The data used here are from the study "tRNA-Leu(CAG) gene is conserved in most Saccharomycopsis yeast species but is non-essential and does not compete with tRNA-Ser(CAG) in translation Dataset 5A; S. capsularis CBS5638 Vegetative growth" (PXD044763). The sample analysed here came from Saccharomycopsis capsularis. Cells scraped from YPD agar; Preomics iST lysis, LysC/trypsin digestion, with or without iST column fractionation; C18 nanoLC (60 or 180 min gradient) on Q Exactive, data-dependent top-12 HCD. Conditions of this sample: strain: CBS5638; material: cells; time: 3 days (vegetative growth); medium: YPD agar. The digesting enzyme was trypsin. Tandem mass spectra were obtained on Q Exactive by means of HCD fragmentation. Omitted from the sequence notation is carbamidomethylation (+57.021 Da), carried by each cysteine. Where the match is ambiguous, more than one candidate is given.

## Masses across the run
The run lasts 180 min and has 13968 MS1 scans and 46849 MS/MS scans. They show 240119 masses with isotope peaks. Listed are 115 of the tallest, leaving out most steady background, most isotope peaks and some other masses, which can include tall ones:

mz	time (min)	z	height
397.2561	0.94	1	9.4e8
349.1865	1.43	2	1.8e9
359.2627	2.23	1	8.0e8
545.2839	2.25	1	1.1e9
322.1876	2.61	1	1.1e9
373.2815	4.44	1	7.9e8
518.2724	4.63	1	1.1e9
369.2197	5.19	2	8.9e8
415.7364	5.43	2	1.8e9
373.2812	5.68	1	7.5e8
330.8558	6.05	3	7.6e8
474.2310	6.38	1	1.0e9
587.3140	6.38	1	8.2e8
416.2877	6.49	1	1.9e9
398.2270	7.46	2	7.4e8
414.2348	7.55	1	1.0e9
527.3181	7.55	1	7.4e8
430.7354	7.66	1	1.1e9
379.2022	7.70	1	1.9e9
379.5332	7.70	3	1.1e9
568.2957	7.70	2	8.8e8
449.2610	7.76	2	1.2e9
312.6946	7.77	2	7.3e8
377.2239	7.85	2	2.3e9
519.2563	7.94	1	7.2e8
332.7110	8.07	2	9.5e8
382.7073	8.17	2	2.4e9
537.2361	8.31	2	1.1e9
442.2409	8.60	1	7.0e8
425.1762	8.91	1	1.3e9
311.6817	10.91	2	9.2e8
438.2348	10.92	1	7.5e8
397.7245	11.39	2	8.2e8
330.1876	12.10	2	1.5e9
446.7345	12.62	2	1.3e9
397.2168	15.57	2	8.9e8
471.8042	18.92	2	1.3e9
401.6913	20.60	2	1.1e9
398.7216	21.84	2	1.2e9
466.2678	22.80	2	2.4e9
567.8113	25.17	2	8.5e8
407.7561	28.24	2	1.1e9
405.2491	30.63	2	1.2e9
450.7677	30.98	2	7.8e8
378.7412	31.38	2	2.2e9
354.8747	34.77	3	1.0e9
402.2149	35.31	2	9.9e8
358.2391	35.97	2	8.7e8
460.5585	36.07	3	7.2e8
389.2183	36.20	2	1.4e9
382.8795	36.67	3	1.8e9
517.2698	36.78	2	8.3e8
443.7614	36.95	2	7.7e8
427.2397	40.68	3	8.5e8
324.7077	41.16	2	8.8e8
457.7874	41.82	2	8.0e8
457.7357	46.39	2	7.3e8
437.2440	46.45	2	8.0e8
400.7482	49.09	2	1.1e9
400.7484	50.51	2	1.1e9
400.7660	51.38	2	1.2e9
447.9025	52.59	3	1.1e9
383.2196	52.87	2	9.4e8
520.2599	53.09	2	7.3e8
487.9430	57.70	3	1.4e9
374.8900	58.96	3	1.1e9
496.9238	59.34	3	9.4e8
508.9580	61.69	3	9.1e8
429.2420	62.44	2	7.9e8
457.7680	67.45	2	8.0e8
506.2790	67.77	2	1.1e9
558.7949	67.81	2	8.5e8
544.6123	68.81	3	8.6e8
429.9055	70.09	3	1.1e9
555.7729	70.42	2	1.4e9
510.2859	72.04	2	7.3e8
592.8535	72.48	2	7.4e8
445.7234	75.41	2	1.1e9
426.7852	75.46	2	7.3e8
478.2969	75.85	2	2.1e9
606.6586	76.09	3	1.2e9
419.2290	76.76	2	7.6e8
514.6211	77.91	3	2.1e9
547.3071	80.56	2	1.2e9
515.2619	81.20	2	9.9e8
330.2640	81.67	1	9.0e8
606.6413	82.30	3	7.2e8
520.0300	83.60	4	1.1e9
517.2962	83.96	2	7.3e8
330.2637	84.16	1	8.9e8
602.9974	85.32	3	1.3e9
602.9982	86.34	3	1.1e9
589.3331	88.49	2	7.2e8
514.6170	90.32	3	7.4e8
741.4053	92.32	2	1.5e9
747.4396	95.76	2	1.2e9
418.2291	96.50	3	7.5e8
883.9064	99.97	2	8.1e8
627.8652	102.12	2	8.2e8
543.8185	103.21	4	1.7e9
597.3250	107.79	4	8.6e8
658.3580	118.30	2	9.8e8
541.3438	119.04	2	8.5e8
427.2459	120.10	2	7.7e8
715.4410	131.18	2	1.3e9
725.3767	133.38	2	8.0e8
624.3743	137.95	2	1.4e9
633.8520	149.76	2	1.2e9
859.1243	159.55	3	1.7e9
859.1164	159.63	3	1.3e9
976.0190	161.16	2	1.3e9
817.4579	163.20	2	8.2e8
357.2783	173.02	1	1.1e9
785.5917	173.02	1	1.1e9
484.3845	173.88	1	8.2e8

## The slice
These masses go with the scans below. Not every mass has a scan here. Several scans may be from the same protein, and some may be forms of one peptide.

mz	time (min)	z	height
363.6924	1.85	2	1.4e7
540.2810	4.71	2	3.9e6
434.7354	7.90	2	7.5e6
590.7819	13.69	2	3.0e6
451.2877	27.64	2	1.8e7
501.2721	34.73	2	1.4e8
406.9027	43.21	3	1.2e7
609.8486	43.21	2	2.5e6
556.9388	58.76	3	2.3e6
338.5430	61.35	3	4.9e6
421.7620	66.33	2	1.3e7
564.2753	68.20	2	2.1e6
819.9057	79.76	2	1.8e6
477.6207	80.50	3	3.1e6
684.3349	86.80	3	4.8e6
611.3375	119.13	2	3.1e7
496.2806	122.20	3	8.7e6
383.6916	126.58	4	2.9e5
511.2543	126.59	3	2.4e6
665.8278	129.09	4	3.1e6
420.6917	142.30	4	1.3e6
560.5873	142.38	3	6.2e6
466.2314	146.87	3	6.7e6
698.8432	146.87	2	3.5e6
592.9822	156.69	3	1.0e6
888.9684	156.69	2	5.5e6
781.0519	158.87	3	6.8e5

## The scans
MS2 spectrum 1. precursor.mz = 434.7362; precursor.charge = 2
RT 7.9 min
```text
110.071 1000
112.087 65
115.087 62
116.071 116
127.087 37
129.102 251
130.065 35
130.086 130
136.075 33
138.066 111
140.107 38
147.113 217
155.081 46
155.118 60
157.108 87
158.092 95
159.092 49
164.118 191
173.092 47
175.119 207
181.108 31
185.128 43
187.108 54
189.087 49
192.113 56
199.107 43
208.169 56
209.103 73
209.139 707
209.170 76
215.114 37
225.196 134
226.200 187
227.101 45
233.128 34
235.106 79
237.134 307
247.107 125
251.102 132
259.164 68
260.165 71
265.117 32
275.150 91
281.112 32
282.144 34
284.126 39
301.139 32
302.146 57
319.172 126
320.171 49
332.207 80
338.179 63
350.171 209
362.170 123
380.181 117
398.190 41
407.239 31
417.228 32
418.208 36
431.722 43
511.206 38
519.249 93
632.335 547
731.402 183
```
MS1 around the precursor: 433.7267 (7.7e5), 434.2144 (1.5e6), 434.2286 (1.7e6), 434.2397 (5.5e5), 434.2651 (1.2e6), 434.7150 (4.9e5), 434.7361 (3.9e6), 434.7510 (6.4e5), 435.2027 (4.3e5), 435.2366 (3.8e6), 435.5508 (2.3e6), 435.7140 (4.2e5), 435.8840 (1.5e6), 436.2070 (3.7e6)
Matched peaks:
  175.119 y1
  319.172 y3
  519.249 y5
  632.335 y6
  731.402 y7
  237.134 b2
  157.108 y1-18
  158.092 y1-17
  215.114 y2-17
  302.146 y3-17
  332.207 b3-18
  209.139 a2
  185.128 internal LA
  110.071 imm H
  112.087 imm R-17
Proposed peptide: HVLAESGR
Confidence in the match: 0.99
From: Exocyst complex component EXO84 (DASC09_061980, A0AAV5QVY1, Saccharomycopsis crataegensis)

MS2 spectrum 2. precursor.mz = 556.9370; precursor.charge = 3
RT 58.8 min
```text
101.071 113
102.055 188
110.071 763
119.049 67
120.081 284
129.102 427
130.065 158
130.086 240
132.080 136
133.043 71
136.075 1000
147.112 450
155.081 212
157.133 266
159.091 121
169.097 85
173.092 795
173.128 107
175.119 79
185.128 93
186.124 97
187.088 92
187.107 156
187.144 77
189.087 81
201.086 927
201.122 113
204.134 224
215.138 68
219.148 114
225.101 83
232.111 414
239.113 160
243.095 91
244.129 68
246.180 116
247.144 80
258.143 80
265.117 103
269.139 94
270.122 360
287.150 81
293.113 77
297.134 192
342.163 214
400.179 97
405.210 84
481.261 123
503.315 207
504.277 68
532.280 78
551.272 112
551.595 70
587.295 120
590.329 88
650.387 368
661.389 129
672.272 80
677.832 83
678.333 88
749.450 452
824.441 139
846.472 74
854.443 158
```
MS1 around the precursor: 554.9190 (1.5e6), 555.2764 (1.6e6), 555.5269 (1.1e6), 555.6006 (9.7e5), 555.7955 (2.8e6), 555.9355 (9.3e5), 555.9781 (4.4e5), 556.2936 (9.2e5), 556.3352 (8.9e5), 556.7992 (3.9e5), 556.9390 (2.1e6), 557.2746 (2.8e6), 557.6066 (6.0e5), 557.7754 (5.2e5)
Matched peaks: none
Proposed peptide: not identified

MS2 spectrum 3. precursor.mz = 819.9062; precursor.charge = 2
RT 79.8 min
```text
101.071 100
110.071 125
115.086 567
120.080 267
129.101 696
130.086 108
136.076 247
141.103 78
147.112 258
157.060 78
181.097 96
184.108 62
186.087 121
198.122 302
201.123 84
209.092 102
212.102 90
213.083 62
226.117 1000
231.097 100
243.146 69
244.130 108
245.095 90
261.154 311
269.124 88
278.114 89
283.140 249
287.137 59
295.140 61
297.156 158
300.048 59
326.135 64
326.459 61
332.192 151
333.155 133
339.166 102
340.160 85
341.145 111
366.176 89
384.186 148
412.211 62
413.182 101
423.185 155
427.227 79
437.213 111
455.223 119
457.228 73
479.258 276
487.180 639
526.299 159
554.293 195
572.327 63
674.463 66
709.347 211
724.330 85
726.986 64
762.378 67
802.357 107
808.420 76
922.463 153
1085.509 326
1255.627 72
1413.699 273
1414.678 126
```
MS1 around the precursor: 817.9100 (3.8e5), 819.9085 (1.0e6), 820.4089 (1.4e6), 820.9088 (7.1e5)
Matched peaks:
  147.112 y1
  261.154 y2
  332.192 y3
  479.258 y4
  709.347 y6
  808.420 y7
  922.463 y8
  1085.509 y9
  1255.627 y11
  1413.699 y13
  226.117 b2
  283.140 b3
  384.186 b4
  455.223 b5
  554.293 b6
  129.101 y1-18
  130.086 y1-17
  243.146 y2-18
  244.130 y2-17
  762.378 y14-18^2
  209.092 b2-17
  366.176 b4-18
  437.213 b5-18
  198.122 a2
  427.227 a5
  526.299 a6
  186.087 internal QG
  201.123 internal VT
  231.097 internal TE
  278.114 internal YN
  333.155 internal FAN
  101.071 imm Q
  120.080 imm F
  136.076 imm Y
Proposed peptide: PQGTAVYNVTEFANK
Confidence in the match: 0.99
From: Inosine-5'-monophosphate dehydrogenase (DASC09_019600, A0AAV5QJG9, Saccharomycopsis crataegensis)

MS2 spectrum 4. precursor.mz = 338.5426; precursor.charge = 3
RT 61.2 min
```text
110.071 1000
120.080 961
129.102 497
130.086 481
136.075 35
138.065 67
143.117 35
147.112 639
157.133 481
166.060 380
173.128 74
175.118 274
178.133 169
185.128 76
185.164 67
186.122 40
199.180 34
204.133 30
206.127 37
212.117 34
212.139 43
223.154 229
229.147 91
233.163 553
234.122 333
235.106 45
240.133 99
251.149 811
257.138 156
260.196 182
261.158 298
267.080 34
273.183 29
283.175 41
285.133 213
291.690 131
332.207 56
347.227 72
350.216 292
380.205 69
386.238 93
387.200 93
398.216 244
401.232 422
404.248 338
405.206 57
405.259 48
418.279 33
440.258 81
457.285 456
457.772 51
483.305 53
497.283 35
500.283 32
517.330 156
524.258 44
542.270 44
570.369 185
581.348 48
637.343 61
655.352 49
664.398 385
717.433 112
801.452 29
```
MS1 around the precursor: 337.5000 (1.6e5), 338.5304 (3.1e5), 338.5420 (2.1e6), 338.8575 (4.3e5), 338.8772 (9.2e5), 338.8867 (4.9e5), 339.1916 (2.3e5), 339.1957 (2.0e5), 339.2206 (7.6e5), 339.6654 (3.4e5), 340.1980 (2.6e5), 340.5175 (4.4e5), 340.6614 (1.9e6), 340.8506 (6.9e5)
Matched peaks:
  147.112 y1
  260.196 y2
  347.227 y3
  404.248 y4
  517.330 y5
  664.398 y6
  801.452 y7
  401.232 y7^2
  457.772 y8^2
  350.216 b3
  497.283 b4
  129.102 y1-18
  130.086 y1-17
  386.238 y4-18
  332.207 b3-18
  185.164 a2
  223.154 internal LH-28
  233.163 internal FI-28
  251.149 internal LH
  257.138 internal HF-28
  261.158 internal FI
  285.133 internal HF
  398.216 internal LHF
  110.071 imm H
  120.080 imm F
Proposed peptide: VLHFIGSIK
Confidence in the match: 0.99
From: glycogenin glucosyltransferase (DASC09_016730, A0AAV5QJN1, Saccharomycopsis crataegensis)

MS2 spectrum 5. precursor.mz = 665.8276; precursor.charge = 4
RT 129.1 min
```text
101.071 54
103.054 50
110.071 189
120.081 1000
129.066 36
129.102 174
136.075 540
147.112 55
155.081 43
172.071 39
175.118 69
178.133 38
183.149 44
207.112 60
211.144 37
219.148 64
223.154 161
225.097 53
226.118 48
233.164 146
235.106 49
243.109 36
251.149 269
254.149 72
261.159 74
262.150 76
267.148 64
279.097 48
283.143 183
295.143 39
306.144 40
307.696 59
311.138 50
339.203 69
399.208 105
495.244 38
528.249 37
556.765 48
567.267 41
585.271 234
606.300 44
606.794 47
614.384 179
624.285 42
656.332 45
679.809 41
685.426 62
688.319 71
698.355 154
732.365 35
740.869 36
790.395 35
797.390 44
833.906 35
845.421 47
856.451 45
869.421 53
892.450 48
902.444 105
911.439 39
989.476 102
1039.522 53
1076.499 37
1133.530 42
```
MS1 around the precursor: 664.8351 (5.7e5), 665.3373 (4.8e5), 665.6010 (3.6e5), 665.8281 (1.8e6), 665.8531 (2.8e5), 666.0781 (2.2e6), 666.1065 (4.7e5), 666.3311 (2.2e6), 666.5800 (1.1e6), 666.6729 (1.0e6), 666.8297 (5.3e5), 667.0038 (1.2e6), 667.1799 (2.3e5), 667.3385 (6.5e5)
Matched peaks:
  175.118 y1
  262.150 y2
  399.208 y3
  528.249 y4
  585.271 y5
  698.355 y6
  845.421 y7
  902.444 y8
  989.476 y9
  495.244 y9^2
  311.138 b2
  892.450 b7
  1039.522 b8
  283.143 a2
  129.066 internal GA
  183.149 internal PL-28
  211.144 internal PL
  225.097 internal HS
  233.164 internal FL-28
  261.159 internal FL
  267.148 internal FF-28
  295.143 internal FF
  339.203 internal PLQ
  101.071 imm Q
  110.071 imm H
  120.081 imm F
  136.075 imm Y
Proposed peptide: YFDKPLQFFVAAN(deam)GASGFLGEHSR at M+1
Confidence in the match: 0.85
From: Carnitine O-acetyltransferase, mitochondrial (DASC09_040790, A0AAV5QPY3, Saccharomycopsis crataegensis)

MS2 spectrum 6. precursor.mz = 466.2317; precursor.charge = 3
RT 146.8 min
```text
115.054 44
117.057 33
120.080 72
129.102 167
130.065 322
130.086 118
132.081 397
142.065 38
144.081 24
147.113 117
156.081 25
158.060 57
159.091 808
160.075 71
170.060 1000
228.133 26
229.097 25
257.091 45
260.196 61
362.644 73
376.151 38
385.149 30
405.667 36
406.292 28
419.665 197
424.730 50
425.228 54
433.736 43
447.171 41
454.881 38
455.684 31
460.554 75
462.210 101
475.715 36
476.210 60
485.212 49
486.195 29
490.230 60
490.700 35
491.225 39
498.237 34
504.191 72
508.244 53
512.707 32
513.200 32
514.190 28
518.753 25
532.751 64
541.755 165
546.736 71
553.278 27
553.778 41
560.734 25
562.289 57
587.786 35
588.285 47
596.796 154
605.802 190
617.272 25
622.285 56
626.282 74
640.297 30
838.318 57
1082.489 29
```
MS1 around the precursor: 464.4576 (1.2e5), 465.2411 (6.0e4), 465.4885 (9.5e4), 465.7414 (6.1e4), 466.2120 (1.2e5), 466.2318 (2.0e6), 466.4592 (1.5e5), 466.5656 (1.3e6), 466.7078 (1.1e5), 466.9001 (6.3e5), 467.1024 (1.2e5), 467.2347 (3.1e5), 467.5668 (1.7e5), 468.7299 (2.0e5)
Matched peaks:
  147.113 y1
  260.196 y2
  640.297 y5
  433.736 y7^2
  562.289 y10^2
  605.802 y11^2
  129.102 y1-18
  130.086 y1-17
  622.285 y5-18
  424.730 y7-18^2
  553.278 y10-18^2
  553.778 y10-17^2
  596.796 y11-18^2
  460.554 p-17^3
  159.091 imm W
  425.228 y7-18^2 iso1
Proposed peptide: WSGAELIDNILK and a calcium ion in place of two protons (+37.947 Da), position not fixed by the fragments
Confidence in the match: 0.90
From: Isocitrate lyase (DASC09_003340, A0AAV5QE71, Saccharomycopsis crataegensis)

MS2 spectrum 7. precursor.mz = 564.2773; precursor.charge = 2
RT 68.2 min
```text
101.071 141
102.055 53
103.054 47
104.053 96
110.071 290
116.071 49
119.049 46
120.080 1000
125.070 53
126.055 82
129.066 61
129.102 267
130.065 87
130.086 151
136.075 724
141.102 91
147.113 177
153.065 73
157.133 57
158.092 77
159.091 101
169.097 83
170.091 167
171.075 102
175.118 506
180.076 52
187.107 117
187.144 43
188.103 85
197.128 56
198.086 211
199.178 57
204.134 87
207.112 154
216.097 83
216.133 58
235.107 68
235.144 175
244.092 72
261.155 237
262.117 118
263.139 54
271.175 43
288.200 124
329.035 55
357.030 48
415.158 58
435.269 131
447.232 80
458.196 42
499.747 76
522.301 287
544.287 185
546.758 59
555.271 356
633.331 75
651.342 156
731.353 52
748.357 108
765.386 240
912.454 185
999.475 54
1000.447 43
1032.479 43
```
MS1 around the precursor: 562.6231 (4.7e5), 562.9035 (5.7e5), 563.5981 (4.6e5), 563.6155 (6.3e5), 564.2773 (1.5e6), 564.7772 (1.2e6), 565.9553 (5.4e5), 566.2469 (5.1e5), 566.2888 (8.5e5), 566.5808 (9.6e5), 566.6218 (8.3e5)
Matched peaks:
  175.118 y1
  288.200 y2
  435.269 y3
  522.301 y4
  651.342 y5
  765.386 y6
  912.454 y7
  999.475 y8
  216.097 b2
  158.092 y1-17
  271.175 y2-17
  633.331 y5-18
  748.357 y6-17
  198.086 b2-18
  101.071 a1
  188.103 a2
  555.271 p-18^2
  207.112 internal SF-28
  235.107 internal SF
  244.092 internal NE
  262.117 internal FN
  102.055 imm E
  120.080 imm F
Proposed peptide: QSFNESFIR
Confidence in the match: 0.99
From: Stb3 protein (DASC09_043130, A0AAV5QS64, Saccharomycopsis crataegensis)

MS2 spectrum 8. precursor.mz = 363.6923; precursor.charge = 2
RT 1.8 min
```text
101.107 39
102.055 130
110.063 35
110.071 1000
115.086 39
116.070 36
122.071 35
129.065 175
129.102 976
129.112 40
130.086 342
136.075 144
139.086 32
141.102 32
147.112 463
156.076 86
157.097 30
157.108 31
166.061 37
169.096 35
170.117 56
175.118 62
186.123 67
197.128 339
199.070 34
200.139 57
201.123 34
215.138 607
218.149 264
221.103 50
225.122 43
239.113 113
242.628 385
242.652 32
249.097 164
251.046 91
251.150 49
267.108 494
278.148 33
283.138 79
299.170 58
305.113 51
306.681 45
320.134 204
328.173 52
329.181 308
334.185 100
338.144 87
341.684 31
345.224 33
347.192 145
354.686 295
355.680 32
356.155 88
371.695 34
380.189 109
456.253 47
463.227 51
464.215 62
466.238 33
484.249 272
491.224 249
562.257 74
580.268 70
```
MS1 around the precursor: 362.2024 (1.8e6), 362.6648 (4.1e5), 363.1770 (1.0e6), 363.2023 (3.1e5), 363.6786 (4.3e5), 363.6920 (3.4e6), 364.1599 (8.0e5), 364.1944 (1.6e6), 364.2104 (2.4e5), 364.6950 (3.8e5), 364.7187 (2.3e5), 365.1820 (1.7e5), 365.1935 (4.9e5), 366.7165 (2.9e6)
Matched peaks: none
Proposed peptide: unidentified

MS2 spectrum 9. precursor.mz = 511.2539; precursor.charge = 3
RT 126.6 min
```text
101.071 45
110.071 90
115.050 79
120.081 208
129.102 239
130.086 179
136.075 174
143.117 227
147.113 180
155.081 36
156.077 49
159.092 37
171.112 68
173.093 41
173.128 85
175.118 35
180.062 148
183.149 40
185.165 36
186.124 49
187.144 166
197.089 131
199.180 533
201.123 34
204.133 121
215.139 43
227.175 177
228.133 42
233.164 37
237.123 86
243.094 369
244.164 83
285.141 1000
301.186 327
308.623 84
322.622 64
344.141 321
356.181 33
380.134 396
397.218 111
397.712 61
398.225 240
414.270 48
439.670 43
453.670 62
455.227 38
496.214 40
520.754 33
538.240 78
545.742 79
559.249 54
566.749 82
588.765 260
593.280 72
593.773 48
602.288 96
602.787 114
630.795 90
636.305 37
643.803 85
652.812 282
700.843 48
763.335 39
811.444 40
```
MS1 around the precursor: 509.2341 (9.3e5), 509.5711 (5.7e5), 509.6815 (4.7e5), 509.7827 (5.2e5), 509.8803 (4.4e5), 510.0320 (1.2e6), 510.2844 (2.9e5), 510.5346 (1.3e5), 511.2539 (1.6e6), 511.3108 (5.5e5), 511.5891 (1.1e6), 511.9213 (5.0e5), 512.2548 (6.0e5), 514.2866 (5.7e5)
Matched peaks:
  147.113 y1
  204.133 y2
  301.186 y3
  414.270 y4
  520.754 y9^2
  602.288 y10^2
  652.812 y11^2
  115.050 b2
  228.133 b3
  129.102 y1-18
  130.086 y1-17
  186.124 y2-18
  455.227 y8-17^2
  593.280 y10-18^2
  593.773 y10-17^2
  643.803 y11-18^2
  700.843 y12-17^2
  120.081 imm F
  136.075 imm Y
  602.787 y10^2 iso1
Proposed peptide: GGLTYNDFLVLPGK with a calcium ion in place of two protons (+37.947 Da); the site is not settled
Confidence in the match: 0.90
From: Inosine-5'-monophosphate dehydrogenase (DASC09_019600, A0AAV5QJG9, Saccharomycopsis crataegensis)

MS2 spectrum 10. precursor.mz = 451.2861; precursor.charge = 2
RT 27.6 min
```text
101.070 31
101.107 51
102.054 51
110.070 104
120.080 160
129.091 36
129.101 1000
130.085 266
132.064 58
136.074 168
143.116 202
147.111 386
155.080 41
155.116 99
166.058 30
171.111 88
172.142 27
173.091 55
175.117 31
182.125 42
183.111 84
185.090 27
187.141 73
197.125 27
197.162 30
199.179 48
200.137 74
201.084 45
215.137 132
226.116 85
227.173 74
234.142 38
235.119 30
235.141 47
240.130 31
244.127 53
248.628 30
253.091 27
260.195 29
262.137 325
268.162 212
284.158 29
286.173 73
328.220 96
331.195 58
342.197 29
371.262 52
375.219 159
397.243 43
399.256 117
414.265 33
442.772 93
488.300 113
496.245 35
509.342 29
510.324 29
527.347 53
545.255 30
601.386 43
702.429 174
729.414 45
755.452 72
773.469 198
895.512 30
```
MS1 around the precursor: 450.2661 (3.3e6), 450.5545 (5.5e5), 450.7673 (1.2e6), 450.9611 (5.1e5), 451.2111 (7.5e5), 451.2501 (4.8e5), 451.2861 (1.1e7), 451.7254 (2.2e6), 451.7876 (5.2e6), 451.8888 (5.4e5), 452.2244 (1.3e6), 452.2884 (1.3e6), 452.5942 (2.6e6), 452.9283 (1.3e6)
Matched peaks: none
Proposed peptide: no reliable match

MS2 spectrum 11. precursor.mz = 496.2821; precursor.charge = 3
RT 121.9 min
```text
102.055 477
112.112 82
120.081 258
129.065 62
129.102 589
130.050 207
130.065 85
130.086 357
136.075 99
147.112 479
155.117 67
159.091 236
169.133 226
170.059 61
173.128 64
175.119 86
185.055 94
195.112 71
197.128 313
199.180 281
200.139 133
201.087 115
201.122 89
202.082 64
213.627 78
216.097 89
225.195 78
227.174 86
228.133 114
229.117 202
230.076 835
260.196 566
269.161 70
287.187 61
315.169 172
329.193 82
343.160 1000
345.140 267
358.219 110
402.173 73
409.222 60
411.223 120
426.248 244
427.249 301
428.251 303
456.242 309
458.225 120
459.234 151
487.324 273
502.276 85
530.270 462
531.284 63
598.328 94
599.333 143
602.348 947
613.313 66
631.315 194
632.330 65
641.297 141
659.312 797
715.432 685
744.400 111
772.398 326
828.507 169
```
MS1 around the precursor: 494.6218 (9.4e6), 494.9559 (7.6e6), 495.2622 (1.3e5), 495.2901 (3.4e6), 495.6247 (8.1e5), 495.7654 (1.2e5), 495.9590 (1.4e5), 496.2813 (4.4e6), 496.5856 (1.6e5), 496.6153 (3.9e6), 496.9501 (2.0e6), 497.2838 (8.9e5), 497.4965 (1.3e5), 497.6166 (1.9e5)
Matched peaks:
  147.112 y1
  260.196 y2
  487.324 y4
  602.348 y5
  715.432 y6
  358.219 y6^2
  459.234 b4
  530.270 b5
  659.312 b6
  772.398 b7
  129.102 y1-18
  130.086 y1-17
  641.297 b6-18
  287.187 a2
  502.276 a5
  631.315 a6
  744.400 a7
  216.097 internal SGA
  343.160 internal IDN
  345.140 internal SGAE
  402.173 internal WSGA
  456.242 internal LIDN
  102.055 imm E
  159.091 imm W
Proposed peptide: KWSGAELIDNILK
Confidence in the match: 0.99
From: Isocitrate lyase (DASC09_003340, A0AAV5QE71, Saccharomycopsis crataegensis)

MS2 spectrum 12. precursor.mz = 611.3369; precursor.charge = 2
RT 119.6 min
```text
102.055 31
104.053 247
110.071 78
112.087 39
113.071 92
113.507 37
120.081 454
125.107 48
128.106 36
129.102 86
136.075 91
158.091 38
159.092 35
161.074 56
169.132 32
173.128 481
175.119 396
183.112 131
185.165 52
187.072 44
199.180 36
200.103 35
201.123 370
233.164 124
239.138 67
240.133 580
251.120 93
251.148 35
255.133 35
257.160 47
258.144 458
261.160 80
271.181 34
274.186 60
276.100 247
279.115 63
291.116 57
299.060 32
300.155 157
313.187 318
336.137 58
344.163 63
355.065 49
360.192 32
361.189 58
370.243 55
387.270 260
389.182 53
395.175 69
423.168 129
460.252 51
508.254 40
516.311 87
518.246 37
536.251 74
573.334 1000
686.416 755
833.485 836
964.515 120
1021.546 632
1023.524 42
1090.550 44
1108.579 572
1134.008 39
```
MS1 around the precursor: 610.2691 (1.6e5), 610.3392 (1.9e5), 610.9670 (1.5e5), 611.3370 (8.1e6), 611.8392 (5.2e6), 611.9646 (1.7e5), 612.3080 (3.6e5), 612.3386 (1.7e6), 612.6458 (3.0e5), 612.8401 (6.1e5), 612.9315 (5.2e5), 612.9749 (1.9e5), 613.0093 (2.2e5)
Matched peaks:
  175.119 y1
  274.186 y2
  387.270 y3
  516.311 y4
  573.334 y5
  686.416 y6
  833.485 y7
  964.515 y8
  1021.546 y9
  1108.579 y10
  201.123 b2
  258.144 b3
  389.182 b4
  536.251 b5
  158.091 y1-17
  257.160 y2-17
  370.243 y3-17
  183.112 b2-18
  240.133 b3-18
  518.246 b5-18
  173.128 a2
  361.189 a4
  508.254 a5
  187.072 internal GE
  233.164 internal FL-28
  251.120 internal MF-28
  261.160 internal FL
  276.100 internal SGM
  279.115 internal MF
  300.155 internal LGE
  336.137 internal GMF
  423.168 internal SGMF
  102.055 imm E
  104.053 imm M
  112.087 imm R-17
  120.081 imm F
Proposed peptide: ISGMFLGEIVR
Confidence in the match: 0.99
From: Phosphotransferase (DASC09_012070, A0AAV5QGH3, Saccharomycopsis crataegensis)

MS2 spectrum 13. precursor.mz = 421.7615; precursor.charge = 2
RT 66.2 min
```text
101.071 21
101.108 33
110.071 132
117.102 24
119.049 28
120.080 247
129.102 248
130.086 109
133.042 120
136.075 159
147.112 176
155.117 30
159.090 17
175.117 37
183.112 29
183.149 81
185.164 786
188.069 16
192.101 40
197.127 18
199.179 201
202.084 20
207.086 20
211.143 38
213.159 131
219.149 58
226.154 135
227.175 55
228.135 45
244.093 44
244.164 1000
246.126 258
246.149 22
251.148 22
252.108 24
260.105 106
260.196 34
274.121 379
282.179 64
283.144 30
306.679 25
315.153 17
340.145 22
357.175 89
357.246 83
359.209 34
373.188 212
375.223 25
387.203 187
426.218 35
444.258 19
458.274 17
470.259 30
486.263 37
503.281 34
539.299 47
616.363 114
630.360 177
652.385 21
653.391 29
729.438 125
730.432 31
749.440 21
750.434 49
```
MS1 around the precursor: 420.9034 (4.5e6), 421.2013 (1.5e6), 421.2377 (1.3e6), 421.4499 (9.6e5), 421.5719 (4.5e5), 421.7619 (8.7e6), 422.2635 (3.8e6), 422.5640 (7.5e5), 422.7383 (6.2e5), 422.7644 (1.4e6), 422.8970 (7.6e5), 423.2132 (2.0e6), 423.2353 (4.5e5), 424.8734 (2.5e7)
Matched peaks:
  147.112 y1
  244.164 y2
  357.246 y3
  630.360 y5
  213.159 b2
  373.188 b3
  129.102 y1-18
  130.086 y1-17
  226.154 y2-18
  185.164 a2
  183.149 internal IP-28
  199.179 internal LI-28
  211.143 internal IP
  227.175 internal LI
  246.126 internal CL-28
  260.105 internal VC
  274.121 internal CL
  387.203 internal CLI
  101.108 imm K
  133.042 imm C(cam)
Proposed peptide: LVCLIPK
Confidence in the match: 0.99
From: glycogenin glucosyltransferase (DASC09_016730, A0AAV5QJN1, Saccharomycopsis crataegensis)

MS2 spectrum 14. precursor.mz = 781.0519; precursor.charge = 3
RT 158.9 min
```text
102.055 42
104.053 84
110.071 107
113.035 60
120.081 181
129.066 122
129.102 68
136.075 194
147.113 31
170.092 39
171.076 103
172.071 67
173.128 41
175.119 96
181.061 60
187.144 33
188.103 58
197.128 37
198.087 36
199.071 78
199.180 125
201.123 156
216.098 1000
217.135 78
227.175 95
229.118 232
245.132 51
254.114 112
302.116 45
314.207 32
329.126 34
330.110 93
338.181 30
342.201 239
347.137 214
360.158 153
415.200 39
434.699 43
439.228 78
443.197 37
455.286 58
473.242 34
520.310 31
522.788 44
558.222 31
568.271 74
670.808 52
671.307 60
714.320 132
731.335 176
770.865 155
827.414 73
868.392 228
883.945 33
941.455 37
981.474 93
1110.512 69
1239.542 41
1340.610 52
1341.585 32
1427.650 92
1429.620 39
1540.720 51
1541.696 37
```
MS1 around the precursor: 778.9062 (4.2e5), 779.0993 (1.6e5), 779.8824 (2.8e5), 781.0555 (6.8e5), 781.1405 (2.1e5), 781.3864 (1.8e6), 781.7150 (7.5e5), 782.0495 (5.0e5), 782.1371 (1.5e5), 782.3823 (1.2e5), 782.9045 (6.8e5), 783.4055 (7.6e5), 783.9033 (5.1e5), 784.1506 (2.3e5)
Matched peaks:
  175.119 y1
  338.181 y2
  439.228 y3
  568.271 y4
  731.335 y5
  868.392 y6
  434.699 y6^2
  981.474 y7
  1110.512 y8
  1340.610 y10
  670.808 y10^2
  1427.650 y11
  714.320 y11^2
  1540.720 y12
  770.865 y12^2
  827.414 y13^2
  883.945 y14^2
  941.455 y15^2
  216.098 b2
  347.137 b3
  198.087 b2-18
  199.071 b2-17
  329.126 b3-18
  330.110 b3-17
  443.197 b4-17
  558.222 b5-17
  671.307 b6-17
  188.103 a2
  173.128 internal LS-28
  199.180 internal LI-28
  201.123 internal LS
  217.135 internal ML-28
  227.175 internal LI
  229.118 internal LD
  245.132 internal ML
  314.207 internal ILS
  342.201 internal LDL
  360.158 internal MLD
  455.286 internal LDLI
  473.242 internal MLDL
  102.055 imm E
  104.053 imm M
  110.071 imm H
  136.075 imm Y
Proposed peptide: TNMLDLILSTEELHYETYR
Confidence in the match: 0.99
From: Septin (DASC09_031480, A0AAV5QLT7, Saccharomycopsis crataegensis)

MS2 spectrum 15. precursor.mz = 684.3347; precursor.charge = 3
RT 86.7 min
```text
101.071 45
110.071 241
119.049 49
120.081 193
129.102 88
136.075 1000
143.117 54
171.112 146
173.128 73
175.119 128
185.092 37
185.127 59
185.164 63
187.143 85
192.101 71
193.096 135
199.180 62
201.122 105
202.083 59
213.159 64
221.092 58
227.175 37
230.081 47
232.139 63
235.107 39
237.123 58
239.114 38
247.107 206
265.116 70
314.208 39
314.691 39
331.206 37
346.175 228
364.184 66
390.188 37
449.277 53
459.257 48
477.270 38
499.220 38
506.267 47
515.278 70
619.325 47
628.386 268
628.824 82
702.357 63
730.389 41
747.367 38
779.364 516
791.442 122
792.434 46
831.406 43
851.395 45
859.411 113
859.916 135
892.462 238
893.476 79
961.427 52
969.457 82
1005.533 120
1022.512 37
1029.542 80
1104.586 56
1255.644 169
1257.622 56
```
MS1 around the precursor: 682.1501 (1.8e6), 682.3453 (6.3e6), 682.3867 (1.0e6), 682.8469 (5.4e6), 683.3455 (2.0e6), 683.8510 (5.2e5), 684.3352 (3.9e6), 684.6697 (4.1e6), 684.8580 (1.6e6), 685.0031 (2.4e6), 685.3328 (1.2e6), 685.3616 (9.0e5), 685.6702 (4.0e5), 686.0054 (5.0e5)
Matched peaks:
  175.119 y1
  232.139 y2
  331.206 y3
  628.386 y6
  314.691 y6^2
  791.442 y7
  1029.542 y9
  515.278 y9^2
  1255.644 y11
  859.411 y16^2
  969.457 y18^2
  171.112 b2
  506.267 y9-18^2
  619.325 y11-18^2
  143.117 a2
  173.128 internal SI-28
  185.092 internal PS
  185.164 internal IV-28
  193.096 internal GY-28
  201.122 internal SI
  202.083 internal SN
  213.159 internal IV
  221.092 internal GY
  237.123 internal TY-28
  239.114 internal HT
  247.107 internal TY-18
  265.116 internal TY
  110.071 imm H
  120.081 imm F
  136.075 imm Y
  859.916 y16^2 iso1
Proposed peptide: IGYGGSNFPEHTYPSIVGR
Confidence in the match: 0.99
From: Actin-related protein 2 (DASC09_033370, A0AAV5QMI6, Saccharomycopsis crataegensis)

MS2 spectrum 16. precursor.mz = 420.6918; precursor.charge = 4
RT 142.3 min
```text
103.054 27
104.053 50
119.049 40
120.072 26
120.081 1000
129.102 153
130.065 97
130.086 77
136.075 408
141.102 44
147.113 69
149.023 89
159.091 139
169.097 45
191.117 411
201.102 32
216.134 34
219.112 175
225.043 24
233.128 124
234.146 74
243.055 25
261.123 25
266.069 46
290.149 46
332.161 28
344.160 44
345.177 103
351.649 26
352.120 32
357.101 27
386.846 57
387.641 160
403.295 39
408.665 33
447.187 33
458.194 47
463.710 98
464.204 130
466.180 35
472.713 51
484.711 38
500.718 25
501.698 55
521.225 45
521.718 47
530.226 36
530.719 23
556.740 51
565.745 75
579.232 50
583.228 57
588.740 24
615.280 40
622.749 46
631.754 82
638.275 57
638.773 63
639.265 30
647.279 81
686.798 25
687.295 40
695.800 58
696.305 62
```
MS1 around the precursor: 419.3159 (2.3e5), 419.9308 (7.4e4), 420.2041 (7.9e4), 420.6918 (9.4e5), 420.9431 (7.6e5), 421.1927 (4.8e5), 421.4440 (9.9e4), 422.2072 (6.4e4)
Matched peaks:
  147.113 y1
  234.146 y2
  530.226 y8^2
  565.745 y9^2
  647.279 y10^2
  695.800 y11^2
  219.112 b2
  290.149 b3
  129.102 y1-18
  130.086 y1-17
  216.134 y2-18
  345.177 y3-18
  521.225 y8-18^2
  521.718 y8-17^2
  556.740 y9-18^2
  638.275 y10-18^2
  638.773 y10-17^2
  686.798 y11-18^2
  687.295 y11-17^2
  201.102 b2-18
  191.117 a2
  141.102 internal AP-28
  169.097 internal AP
  233.128 internal PY-28
  261.123 internal PY
  332.161 internal APY
  104.053 imm M
  120.081 imm F
  136.075 imm Y
  159.091 imm W
  696.305 y11^2 iso1
Proposed peptide: AFAPYADLIWMESK, carrying a calcium ion in place of two protons (+37.947 Da) at an undetermined site
Confidence in the match: 0.90
From: Isocitrate lyase (DASC09_003340, A0AAV5QE71, Saccharomycopsis crataegensis)

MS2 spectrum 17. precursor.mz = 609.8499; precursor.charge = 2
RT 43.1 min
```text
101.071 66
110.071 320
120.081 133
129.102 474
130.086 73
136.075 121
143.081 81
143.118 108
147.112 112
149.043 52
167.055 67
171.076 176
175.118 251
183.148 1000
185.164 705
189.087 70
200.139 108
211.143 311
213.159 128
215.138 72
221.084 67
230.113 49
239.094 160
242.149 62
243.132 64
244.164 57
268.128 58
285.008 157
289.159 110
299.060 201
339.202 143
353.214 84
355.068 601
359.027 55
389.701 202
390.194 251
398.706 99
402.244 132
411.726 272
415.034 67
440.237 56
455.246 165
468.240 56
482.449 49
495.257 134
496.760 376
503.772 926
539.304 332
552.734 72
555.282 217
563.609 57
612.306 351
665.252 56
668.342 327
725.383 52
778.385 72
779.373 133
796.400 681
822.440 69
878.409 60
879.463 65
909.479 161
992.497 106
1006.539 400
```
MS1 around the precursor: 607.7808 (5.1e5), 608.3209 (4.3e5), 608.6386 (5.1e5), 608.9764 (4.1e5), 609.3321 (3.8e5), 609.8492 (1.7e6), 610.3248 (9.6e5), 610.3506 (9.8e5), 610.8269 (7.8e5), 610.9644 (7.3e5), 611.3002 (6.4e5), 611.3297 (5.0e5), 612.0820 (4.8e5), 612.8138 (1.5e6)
Matched peaks:
  175.118 y1
  289.159 y2
  402.244 y3
  539.304 y4
  668.342 y5
  796.400 y6
  398.706 y6^2
  909.479 y7
  455.246 y7^2
  1006.539 y8
  503.772 y8^2
  213.159 b2
  778.385 y6-18
  779.373 y6-17
  389.701 y6-18^2
  390.194 y6-17^2
  495.257 y8-17^2
  185.164 a2
  183.148 internal PI-28
  211.143 internal PI
  242.149 internal IQ
  339.202 internal PIQ
  468.240 internal PIQE
  101.071 imm Q
  110.071 imm H
Proposed peptide: LVPIQEHINR
Confidence in the match: 0.99
From: Isocitrate lyase (DASC09_003340, A0AAV5QE71, Saccharomycopsis crataegensis)

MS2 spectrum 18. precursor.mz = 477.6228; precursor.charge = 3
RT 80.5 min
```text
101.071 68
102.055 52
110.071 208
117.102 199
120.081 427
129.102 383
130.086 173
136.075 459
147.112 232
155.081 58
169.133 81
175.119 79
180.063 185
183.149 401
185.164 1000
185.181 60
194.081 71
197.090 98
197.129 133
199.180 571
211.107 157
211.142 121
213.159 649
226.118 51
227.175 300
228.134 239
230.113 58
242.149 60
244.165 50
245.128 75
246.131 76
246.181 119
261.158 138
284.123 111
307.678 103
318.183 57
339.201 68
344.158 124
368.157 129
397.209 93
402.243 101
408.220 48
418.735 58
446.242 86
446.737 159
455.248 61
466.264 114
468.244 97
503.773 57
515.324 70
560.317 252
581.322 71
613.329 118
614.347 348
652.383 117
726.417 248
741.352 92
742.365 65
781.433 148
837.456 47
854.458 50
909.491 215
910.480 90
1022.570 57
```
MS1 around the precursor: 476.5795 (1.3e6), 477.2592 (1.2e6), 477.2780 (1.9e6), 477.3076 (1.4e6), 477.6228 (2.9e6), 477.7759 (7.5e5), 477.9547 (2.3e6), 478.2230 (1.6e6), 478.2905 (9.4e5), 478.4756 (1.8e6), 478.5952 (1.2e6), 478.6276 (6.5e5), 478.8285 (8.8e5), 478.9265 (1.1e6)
Matched peaks:
  402.243 y3
  515.324 y4
  652.383 y5
  781.433 y6
  909.491 y7
  455.248 y7^2
  1022.570 y8
  560.317 y9^2
  213.159 b2
  318.183 y5-17^2
  446.242 y7-18^2
  446.737 y7-17^2
  185.164 a2
  339.201 internal PIQ
  468.244 internal PIQE
  101.071 imm Q
  102.055 imm E
  110.071 imm H
Proposed peptide: VLVPIQEHINRL
Confidence in the match: 0.99
From: Isocitrate lyase (DASC09_003340, A0AAV5QE71, Saccharomycopsis crataegensis)

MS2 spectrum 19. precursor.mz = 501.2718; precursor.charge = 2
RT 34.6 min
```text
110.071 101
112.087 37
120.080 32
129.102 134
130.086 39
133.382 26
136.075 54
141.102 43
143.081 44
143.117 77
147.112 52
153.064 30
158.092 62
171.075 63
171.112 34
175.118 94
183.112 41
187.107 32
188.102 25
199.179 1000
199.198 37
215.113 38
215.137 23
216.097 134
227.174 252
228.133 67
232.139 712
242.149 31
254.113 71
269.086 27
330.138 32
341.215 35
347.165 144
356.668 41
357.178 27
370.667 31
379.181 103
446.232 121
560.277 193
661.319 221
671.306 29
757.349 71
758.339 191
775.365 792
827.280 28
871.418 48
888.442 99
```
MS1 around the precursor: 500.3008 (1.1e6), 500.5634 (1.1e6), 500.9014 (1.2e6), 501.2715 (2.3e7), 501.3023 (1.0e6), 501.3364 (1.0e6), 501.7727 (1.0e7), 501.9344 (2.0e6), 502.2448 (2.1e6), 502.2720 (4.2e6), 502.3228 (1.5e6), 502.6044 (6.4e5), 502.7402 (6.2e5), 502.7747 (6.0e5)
Matched peaks:
  175.118 y1
  232.139 y2
  347.165 y3
  446.232 y4
  560.277 y5
  661.319 y6
  775.365 y7
  888.442 y8
  227.174 b2
  341.215 b3
  158.092 y1-17
  215.113 y2-17
  330.138 y3-17
  757.349 y7-18
  758.339 y7-17
  379.181 y7-18^2
  871.418 y8-17
  199.179 a2
  188.102 internal NT-28
  216.097 internal NT
  228.133 internal LN
  112.087 imm R-17
Proposed peptide: LLNTNVDGR
Confidence in the match: 0.99
From: Ribosomal 40S subunit protein S18A (DASC09_021080, A0AAV5QKU0, Saccharomycopsis crataegensis)

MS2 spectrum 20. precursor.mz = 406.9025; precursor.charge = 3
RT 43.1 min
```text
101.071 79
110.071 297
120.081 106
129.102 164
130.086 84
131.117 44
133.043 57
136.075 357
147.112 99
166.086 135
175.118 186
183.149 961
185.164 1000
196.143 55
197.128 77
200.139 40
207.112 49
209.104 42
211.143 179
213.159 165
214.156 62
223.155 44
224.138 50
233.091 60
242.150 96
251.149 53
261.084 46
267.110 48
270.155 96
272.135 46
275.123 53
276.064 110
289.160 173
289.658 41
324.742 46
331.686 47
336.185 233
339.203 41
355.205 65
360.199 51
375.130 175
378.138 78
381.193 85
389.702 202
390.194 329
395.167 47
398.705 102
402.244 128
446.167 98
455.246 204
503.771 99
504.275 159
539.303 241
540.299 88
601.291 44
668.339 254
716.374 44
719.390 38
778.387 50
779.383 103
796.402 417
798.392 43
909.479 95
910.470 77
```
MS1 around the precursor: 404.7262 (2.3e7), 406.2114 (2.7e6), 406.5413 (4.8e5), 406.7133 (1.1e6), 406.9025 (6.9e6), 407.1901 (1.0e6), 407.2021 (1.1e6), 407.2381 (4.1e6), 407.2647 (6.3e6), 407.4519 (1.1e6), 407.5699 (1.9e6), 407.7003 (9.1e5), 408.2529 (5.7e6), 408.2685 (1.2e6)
Same neutral mass as scan 17, in a different charge state and at about the same time. Recurring here: scan 17's y3, y4, y5, y6, y6^2, y7, y7^2 and y8^2.
Matched peaks:
  175.118 y1
  289.160 y2
  402.244 y3
  539.303 y4
  270.155 y4^2
  668.339 y5
  796.402 y6
  398.705 y6^2
  909.479 y7
  455.246 y7^2
  503.771 y8^2
  336.185 y8^3
  213.159 b2
  272.135 y2-17
  778.387 y6-18
  779.383 y6-17
  389.702 y6-18^2
  390.194 y6-17^2
  185.164 a2
  183.149 internal PI-28
  197.128 internal VP
  211.143 internal PI
  214.156 internal IQ-28
  223.155 internal HI-28
  242.150 internal IQ
  251.149 internal HI
  339.203 internal PIQ
  395.167 internal QEH
  101.071 imm Q
  110.071 imm H
Proposed peptide: LVPIQEHINR
Confidence in the match: 0.99
From: Isocitrate lyase (DASC09_003340, A0AAV5QE71, Saccharomycopsis crataegensis)

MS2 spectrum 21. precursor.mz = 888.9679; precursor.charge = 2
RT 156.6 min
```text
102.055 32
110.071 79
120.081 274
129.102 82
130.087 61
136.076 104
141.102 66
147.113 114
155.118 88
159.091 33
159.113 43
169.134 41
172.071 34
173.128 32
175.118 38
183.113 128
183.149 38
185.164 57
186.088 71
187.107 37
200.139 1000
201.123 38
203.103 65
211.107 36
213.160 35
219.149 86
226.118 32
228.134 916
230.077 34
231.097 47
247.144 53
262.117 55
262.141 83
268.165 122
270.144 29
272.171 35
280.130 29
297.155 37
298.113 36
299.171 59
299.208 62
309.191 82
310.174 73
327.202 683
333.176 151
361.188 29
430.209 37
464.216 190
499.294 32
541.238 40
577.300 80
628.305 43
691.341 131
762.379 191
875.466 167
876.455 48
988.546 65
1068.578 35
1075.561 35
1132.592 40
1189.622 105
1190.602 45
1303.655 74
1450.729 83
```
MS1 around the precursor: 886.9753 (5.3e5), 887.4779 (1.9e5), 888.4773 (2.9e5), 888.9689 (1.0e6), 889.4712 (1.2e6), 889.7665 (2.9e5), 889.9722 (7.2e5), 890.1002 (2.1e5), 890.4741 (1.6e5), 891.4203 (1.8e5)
Matched peaks:
  147.113 y1
  262.141 y2
  333.176 y3
  464.216 y4
  577.300 y5
  691.341 y6
  762.379 y7
  875.466 y8
  988.546 y9
  1132.592 y11
  1189.622 y12
  1303.655 y13
  1450.729 y14
  228.134 b2
  327.202 b3
  129.102 y1-18
  130.087 y1-17
  211.107 b2-17
  309.191 b3-18
  310.174 b3-17
  628.305 b6-17
  1068.578 b11-18
  200.139 a2
  299.208 a3
  172.071 internal NG
  173.128 internal SI-28
  183.113 internal SI-18
  185.164 internal LV-28
  186.088 internal AN
  201.123 internal SI
  213.160 internal LV
  219.149 internal VF-28
  247.144 internal VF
  262.117 internal FN
  299.171 internal LAN
  361.188 internal VFN
  430.209 internal ANIM
  120.081 imm F
Proposed peptide: NLVFNGGSILANIMADK
Confidence in the match: 0.99
From: Actin-related protein 2 (DASC09_033370, A0AAV5QMI6, Saccharomycopsis crataegensis)

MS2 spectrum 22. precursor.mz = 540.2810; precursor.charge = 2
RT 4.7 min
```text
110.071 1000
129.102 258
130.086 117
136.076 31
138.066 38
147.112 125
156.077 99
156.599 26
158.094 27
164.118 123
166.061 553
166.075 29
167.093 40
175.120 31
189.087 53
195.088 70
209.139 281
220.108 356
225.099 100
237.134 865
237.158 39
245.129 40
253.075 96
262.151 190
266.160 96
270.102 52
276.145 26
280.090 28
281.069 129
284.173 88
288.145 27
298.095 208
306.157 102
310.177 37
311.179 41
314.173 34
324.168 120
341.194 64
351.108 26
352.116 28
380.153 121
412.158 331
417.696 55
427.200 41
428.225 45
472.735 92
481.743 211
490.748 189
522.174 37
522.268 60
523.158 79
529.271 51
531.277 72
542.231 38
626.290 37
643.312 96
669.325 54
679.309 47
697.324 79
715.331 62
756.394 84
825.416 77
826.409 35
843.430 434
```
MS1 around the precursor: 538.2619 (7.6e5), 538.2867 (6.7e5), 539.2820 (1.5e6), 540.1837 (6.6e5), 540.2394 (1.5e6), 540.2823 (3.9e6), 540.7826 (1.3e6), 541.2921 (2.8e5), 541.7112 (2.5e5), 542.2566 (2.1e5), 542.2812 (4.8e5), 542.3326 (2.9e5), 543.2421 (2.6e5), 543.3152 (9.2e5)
Matched peaks:
  147.112 y1
  284.173 y2
  341.194 y3
  428.225 y4
  529.271 y5
  643.312 y6
  756.394 y7
  843.430 y8
  490.748 y9^2
  237.134 b2
  324.168 b3
  129.102 y1-18
  130.086 y1-17
  266.160 y2-18
  626.290 y6-17
  825.416 y8-18
  826.409 y8-17
  481.743 y9-18^2
  306.157 b3-18
  209.139 a2
  531.277 p-18^2
  167.093 internal GH-28
  189.087 internal TS
  195.088 internal GH
  225.099 internal HS
  110.071 imm H
Proposed peptide: VHSINTSGHK
Confidence in the match: 0.99
From: Glutamate decarboxylase (DASC09_044590, A0AAV5QQV8, Saccharomycopsis crataegensis)

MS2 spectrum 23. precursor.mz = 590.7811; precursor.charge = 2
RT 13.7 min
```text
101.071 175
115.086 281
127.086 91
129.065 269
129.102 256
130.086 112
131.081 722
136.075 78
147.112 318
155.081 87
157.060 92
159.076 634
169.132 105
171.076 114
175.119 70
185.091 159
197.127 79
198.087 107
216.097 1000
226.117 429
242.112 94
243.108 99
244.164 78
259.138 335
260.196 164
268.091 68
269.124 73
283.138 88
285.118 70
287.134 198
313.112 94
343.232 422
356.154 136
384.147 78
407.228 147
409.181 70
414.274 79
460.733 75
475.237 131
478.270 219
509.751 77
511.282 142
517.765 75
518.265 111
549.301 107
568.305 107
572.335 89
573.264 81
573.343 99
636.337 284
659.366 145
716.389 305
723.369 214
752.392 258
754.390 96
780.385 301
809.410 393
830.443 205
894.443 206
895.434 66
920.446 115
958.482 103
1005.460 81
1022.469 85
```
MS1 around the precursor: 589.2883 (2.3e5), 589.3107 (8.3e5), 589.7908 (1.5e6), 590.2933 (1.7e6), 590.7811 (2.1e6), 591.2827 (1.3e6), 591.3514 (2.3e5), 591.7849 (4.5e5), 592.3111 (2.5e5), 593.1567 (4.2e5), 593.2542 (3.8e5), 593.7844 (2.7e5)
Matched peaks:
  147.112 y1
  260.196 y2
  407.228 y3
  478.270 y4
  549.301 y5
  636.337 y6
  723.369 y7
  780.385 y8
  894.443 y9
  159.076 b2
  216.097 b3
  287.134 b4
  129.102 y1-18
  130.086 y1-17
  343.232 y3-64
  572.335 y6-64
  659.366 y7-64
  716.389 y8-64
  1005.460 y11-17
  198.087 b3-18
  269.124 b4-18
  384.147 b5-17
  131.081 a2
  259.138 a4
  101.071 internal AG-28
  129.065 internal AG
  243.108 internal GAN
Proposed peptide: SAGANGSSAAM(ox)LK
Confidence in the match: 0.99
From: Protein transport protein Sec61 subunit beta (DASC09_053300, A0AAV5QSV8, Saccharomycopsis crataegensis)

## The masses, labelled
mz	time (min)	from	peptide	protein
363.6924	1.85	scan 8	unknown	-
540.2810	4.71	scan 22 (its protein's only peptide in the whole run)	VHSINTSGHK	Glutamate decarboxylase (A0AAV5QQV8) (rests on one peptide)
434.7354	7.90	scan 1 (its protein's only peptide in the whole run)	HVLAESGR	Exocyst complex component EXO84 (A0AAV5QVY1) (rests on one peptide)
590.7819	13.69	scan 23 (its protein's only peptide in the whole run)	SAGANGSSAAM(ox)LK	Protein transport protein Sec61 subunit beta (A0AAV5QSV8) (rests on one peptide)
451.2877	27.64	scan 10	unknown	-
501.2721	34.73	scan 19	LLNTNVDGR	Ribosomal 40S subunit protein S18A (A0AAV5QKU0)
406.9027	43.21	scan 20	LVPIQEHINR	Isocitrate lyase (A0AAV5QE71)
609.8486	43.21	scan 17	LVPIQEHINR	Isocitrate lyase (A0AAV5QE71)
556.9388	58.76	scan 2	unknown	-
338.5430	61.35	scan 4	VLHFIGSIK	glycogenin glucosyltransferase (A0AAV5QJN1)
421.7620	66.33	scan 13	LVCLIPK	glycogenin glucosyltransferase (A0AAV5QJN1)
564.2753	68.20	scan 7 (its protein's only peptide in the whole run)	QSFNESFIR	Stb3 protein (A0AAV5QS64) (rests on one peptide)
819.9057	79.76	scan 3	PQGTAVYNVTEFANK	Inosine-5'-monophosphate dehydrogenase (A0AAV5QJG9)
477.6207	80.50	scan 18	VLVPIQEHINRL	Isocitrate lyase (A0AAV5QE71)
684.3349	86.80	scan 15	IGYGGSNFPEHTYPSIVGR	Actin-related protein 2 (A0AAV5QMI6)
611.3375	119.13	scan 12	ISGMFLGEIVR	Phosphotransferase (A0AAV5QGH3)
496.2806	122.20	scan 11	KWSGAELIDNILK	Isocitrate lyase (A0AAV5QE71)
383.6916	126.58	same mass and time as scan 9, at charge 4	GGLTYNDFLVLPGK, carrying a calcium ion in place of two protons (+37.947 Da) at an undetermined site	Inosine-5'-monophosphate dehydrogenase (A0AAV5QJG9)
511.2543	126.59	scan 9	GGLTYNDFLVLPGK plus a calcium ion in place of two protons (+37.947 Da), site not determined	Inosine-5'-monophosphate dehydrogenase (A0AAV5QJG9)
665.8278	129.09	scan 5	YFDKPLQFFVAAN(deam)GASGFLGEHSR at M+1	Carnitine O-acetyltransferase, mitochondrial (A0AAV5QPY3)
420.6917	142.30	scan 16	AFAPYADLIWMESK, carrying a calcium ion in place of two protons (+37.947 Da) at an undetermined site	Isocitrate lyase (A0AAV5QE71)
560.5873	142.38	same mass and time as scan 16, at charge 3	AFAPYADLIWMESK and a calcium ion in place of two protons (+37.947 Da), position not fixed by the fragments	Isocitrate lyase (A0AAV5QE71)
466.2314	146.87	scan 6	WSGAELIDNILK and a calcium ion in place of two protons (+37.947 Da), position not fixed by the fragments	Isocitrate lyase (A0AAV5QE71)
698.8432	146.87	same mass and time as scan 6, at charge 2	WSGAELIDNILK with a calcium ion in place of two protons (+37.947 Da); the site is not settled	Isocitrate lyase (A0AAV5QE71)
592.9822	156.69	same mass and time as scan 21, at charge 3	NLVFNGGSILANIMADK	Actin-related protein 2 (A0AAV5QMI6)
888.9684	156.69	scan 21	NLVFNGGSILANIMADK	Actin-related protein 2 (A0AAV5QMI6)
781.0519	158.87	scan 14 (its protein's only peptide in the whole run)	TNMLDLILSTEELHYETYR	Septin (A0AAV5QLT7) (rests on one peptide)

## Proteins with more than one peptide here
- Scans 3 and 9: 2 peptides of Inosine-5'-monophosphate dehydrogenase (DASC09_019600, A0AAV5QJG9, Saccharomycopsis crataegensis). These scans cover residues 34-47 and 345-359 of its 522 residues.
- Scans 4 and 13: 2 peptides of glycogenin glucosyltransferase (DASC09_016730, A0AAV5QJN1, Saccharomycopsis crataegensis). These scans cover residues 37-43 and 234-242 of its 989 residues.
- Scans 6, 11, 16, 17, 18 and 20: 5 peptides of Isocitrate lyase (DASC09_003340, A0AAV5QE71, Saccharomycopsis crataegensis). These scans cover residues 217-228, 391-404 and 510-522 of its 548 residues.
- Scans 15 and 21: 2 peptides of Actin-related protein 2 (DASC09_033370, A0AAV5QMI6, Saccharomycopsis crataegensis). These scans cover residues 18-36 and 350-366 of its 391 residues.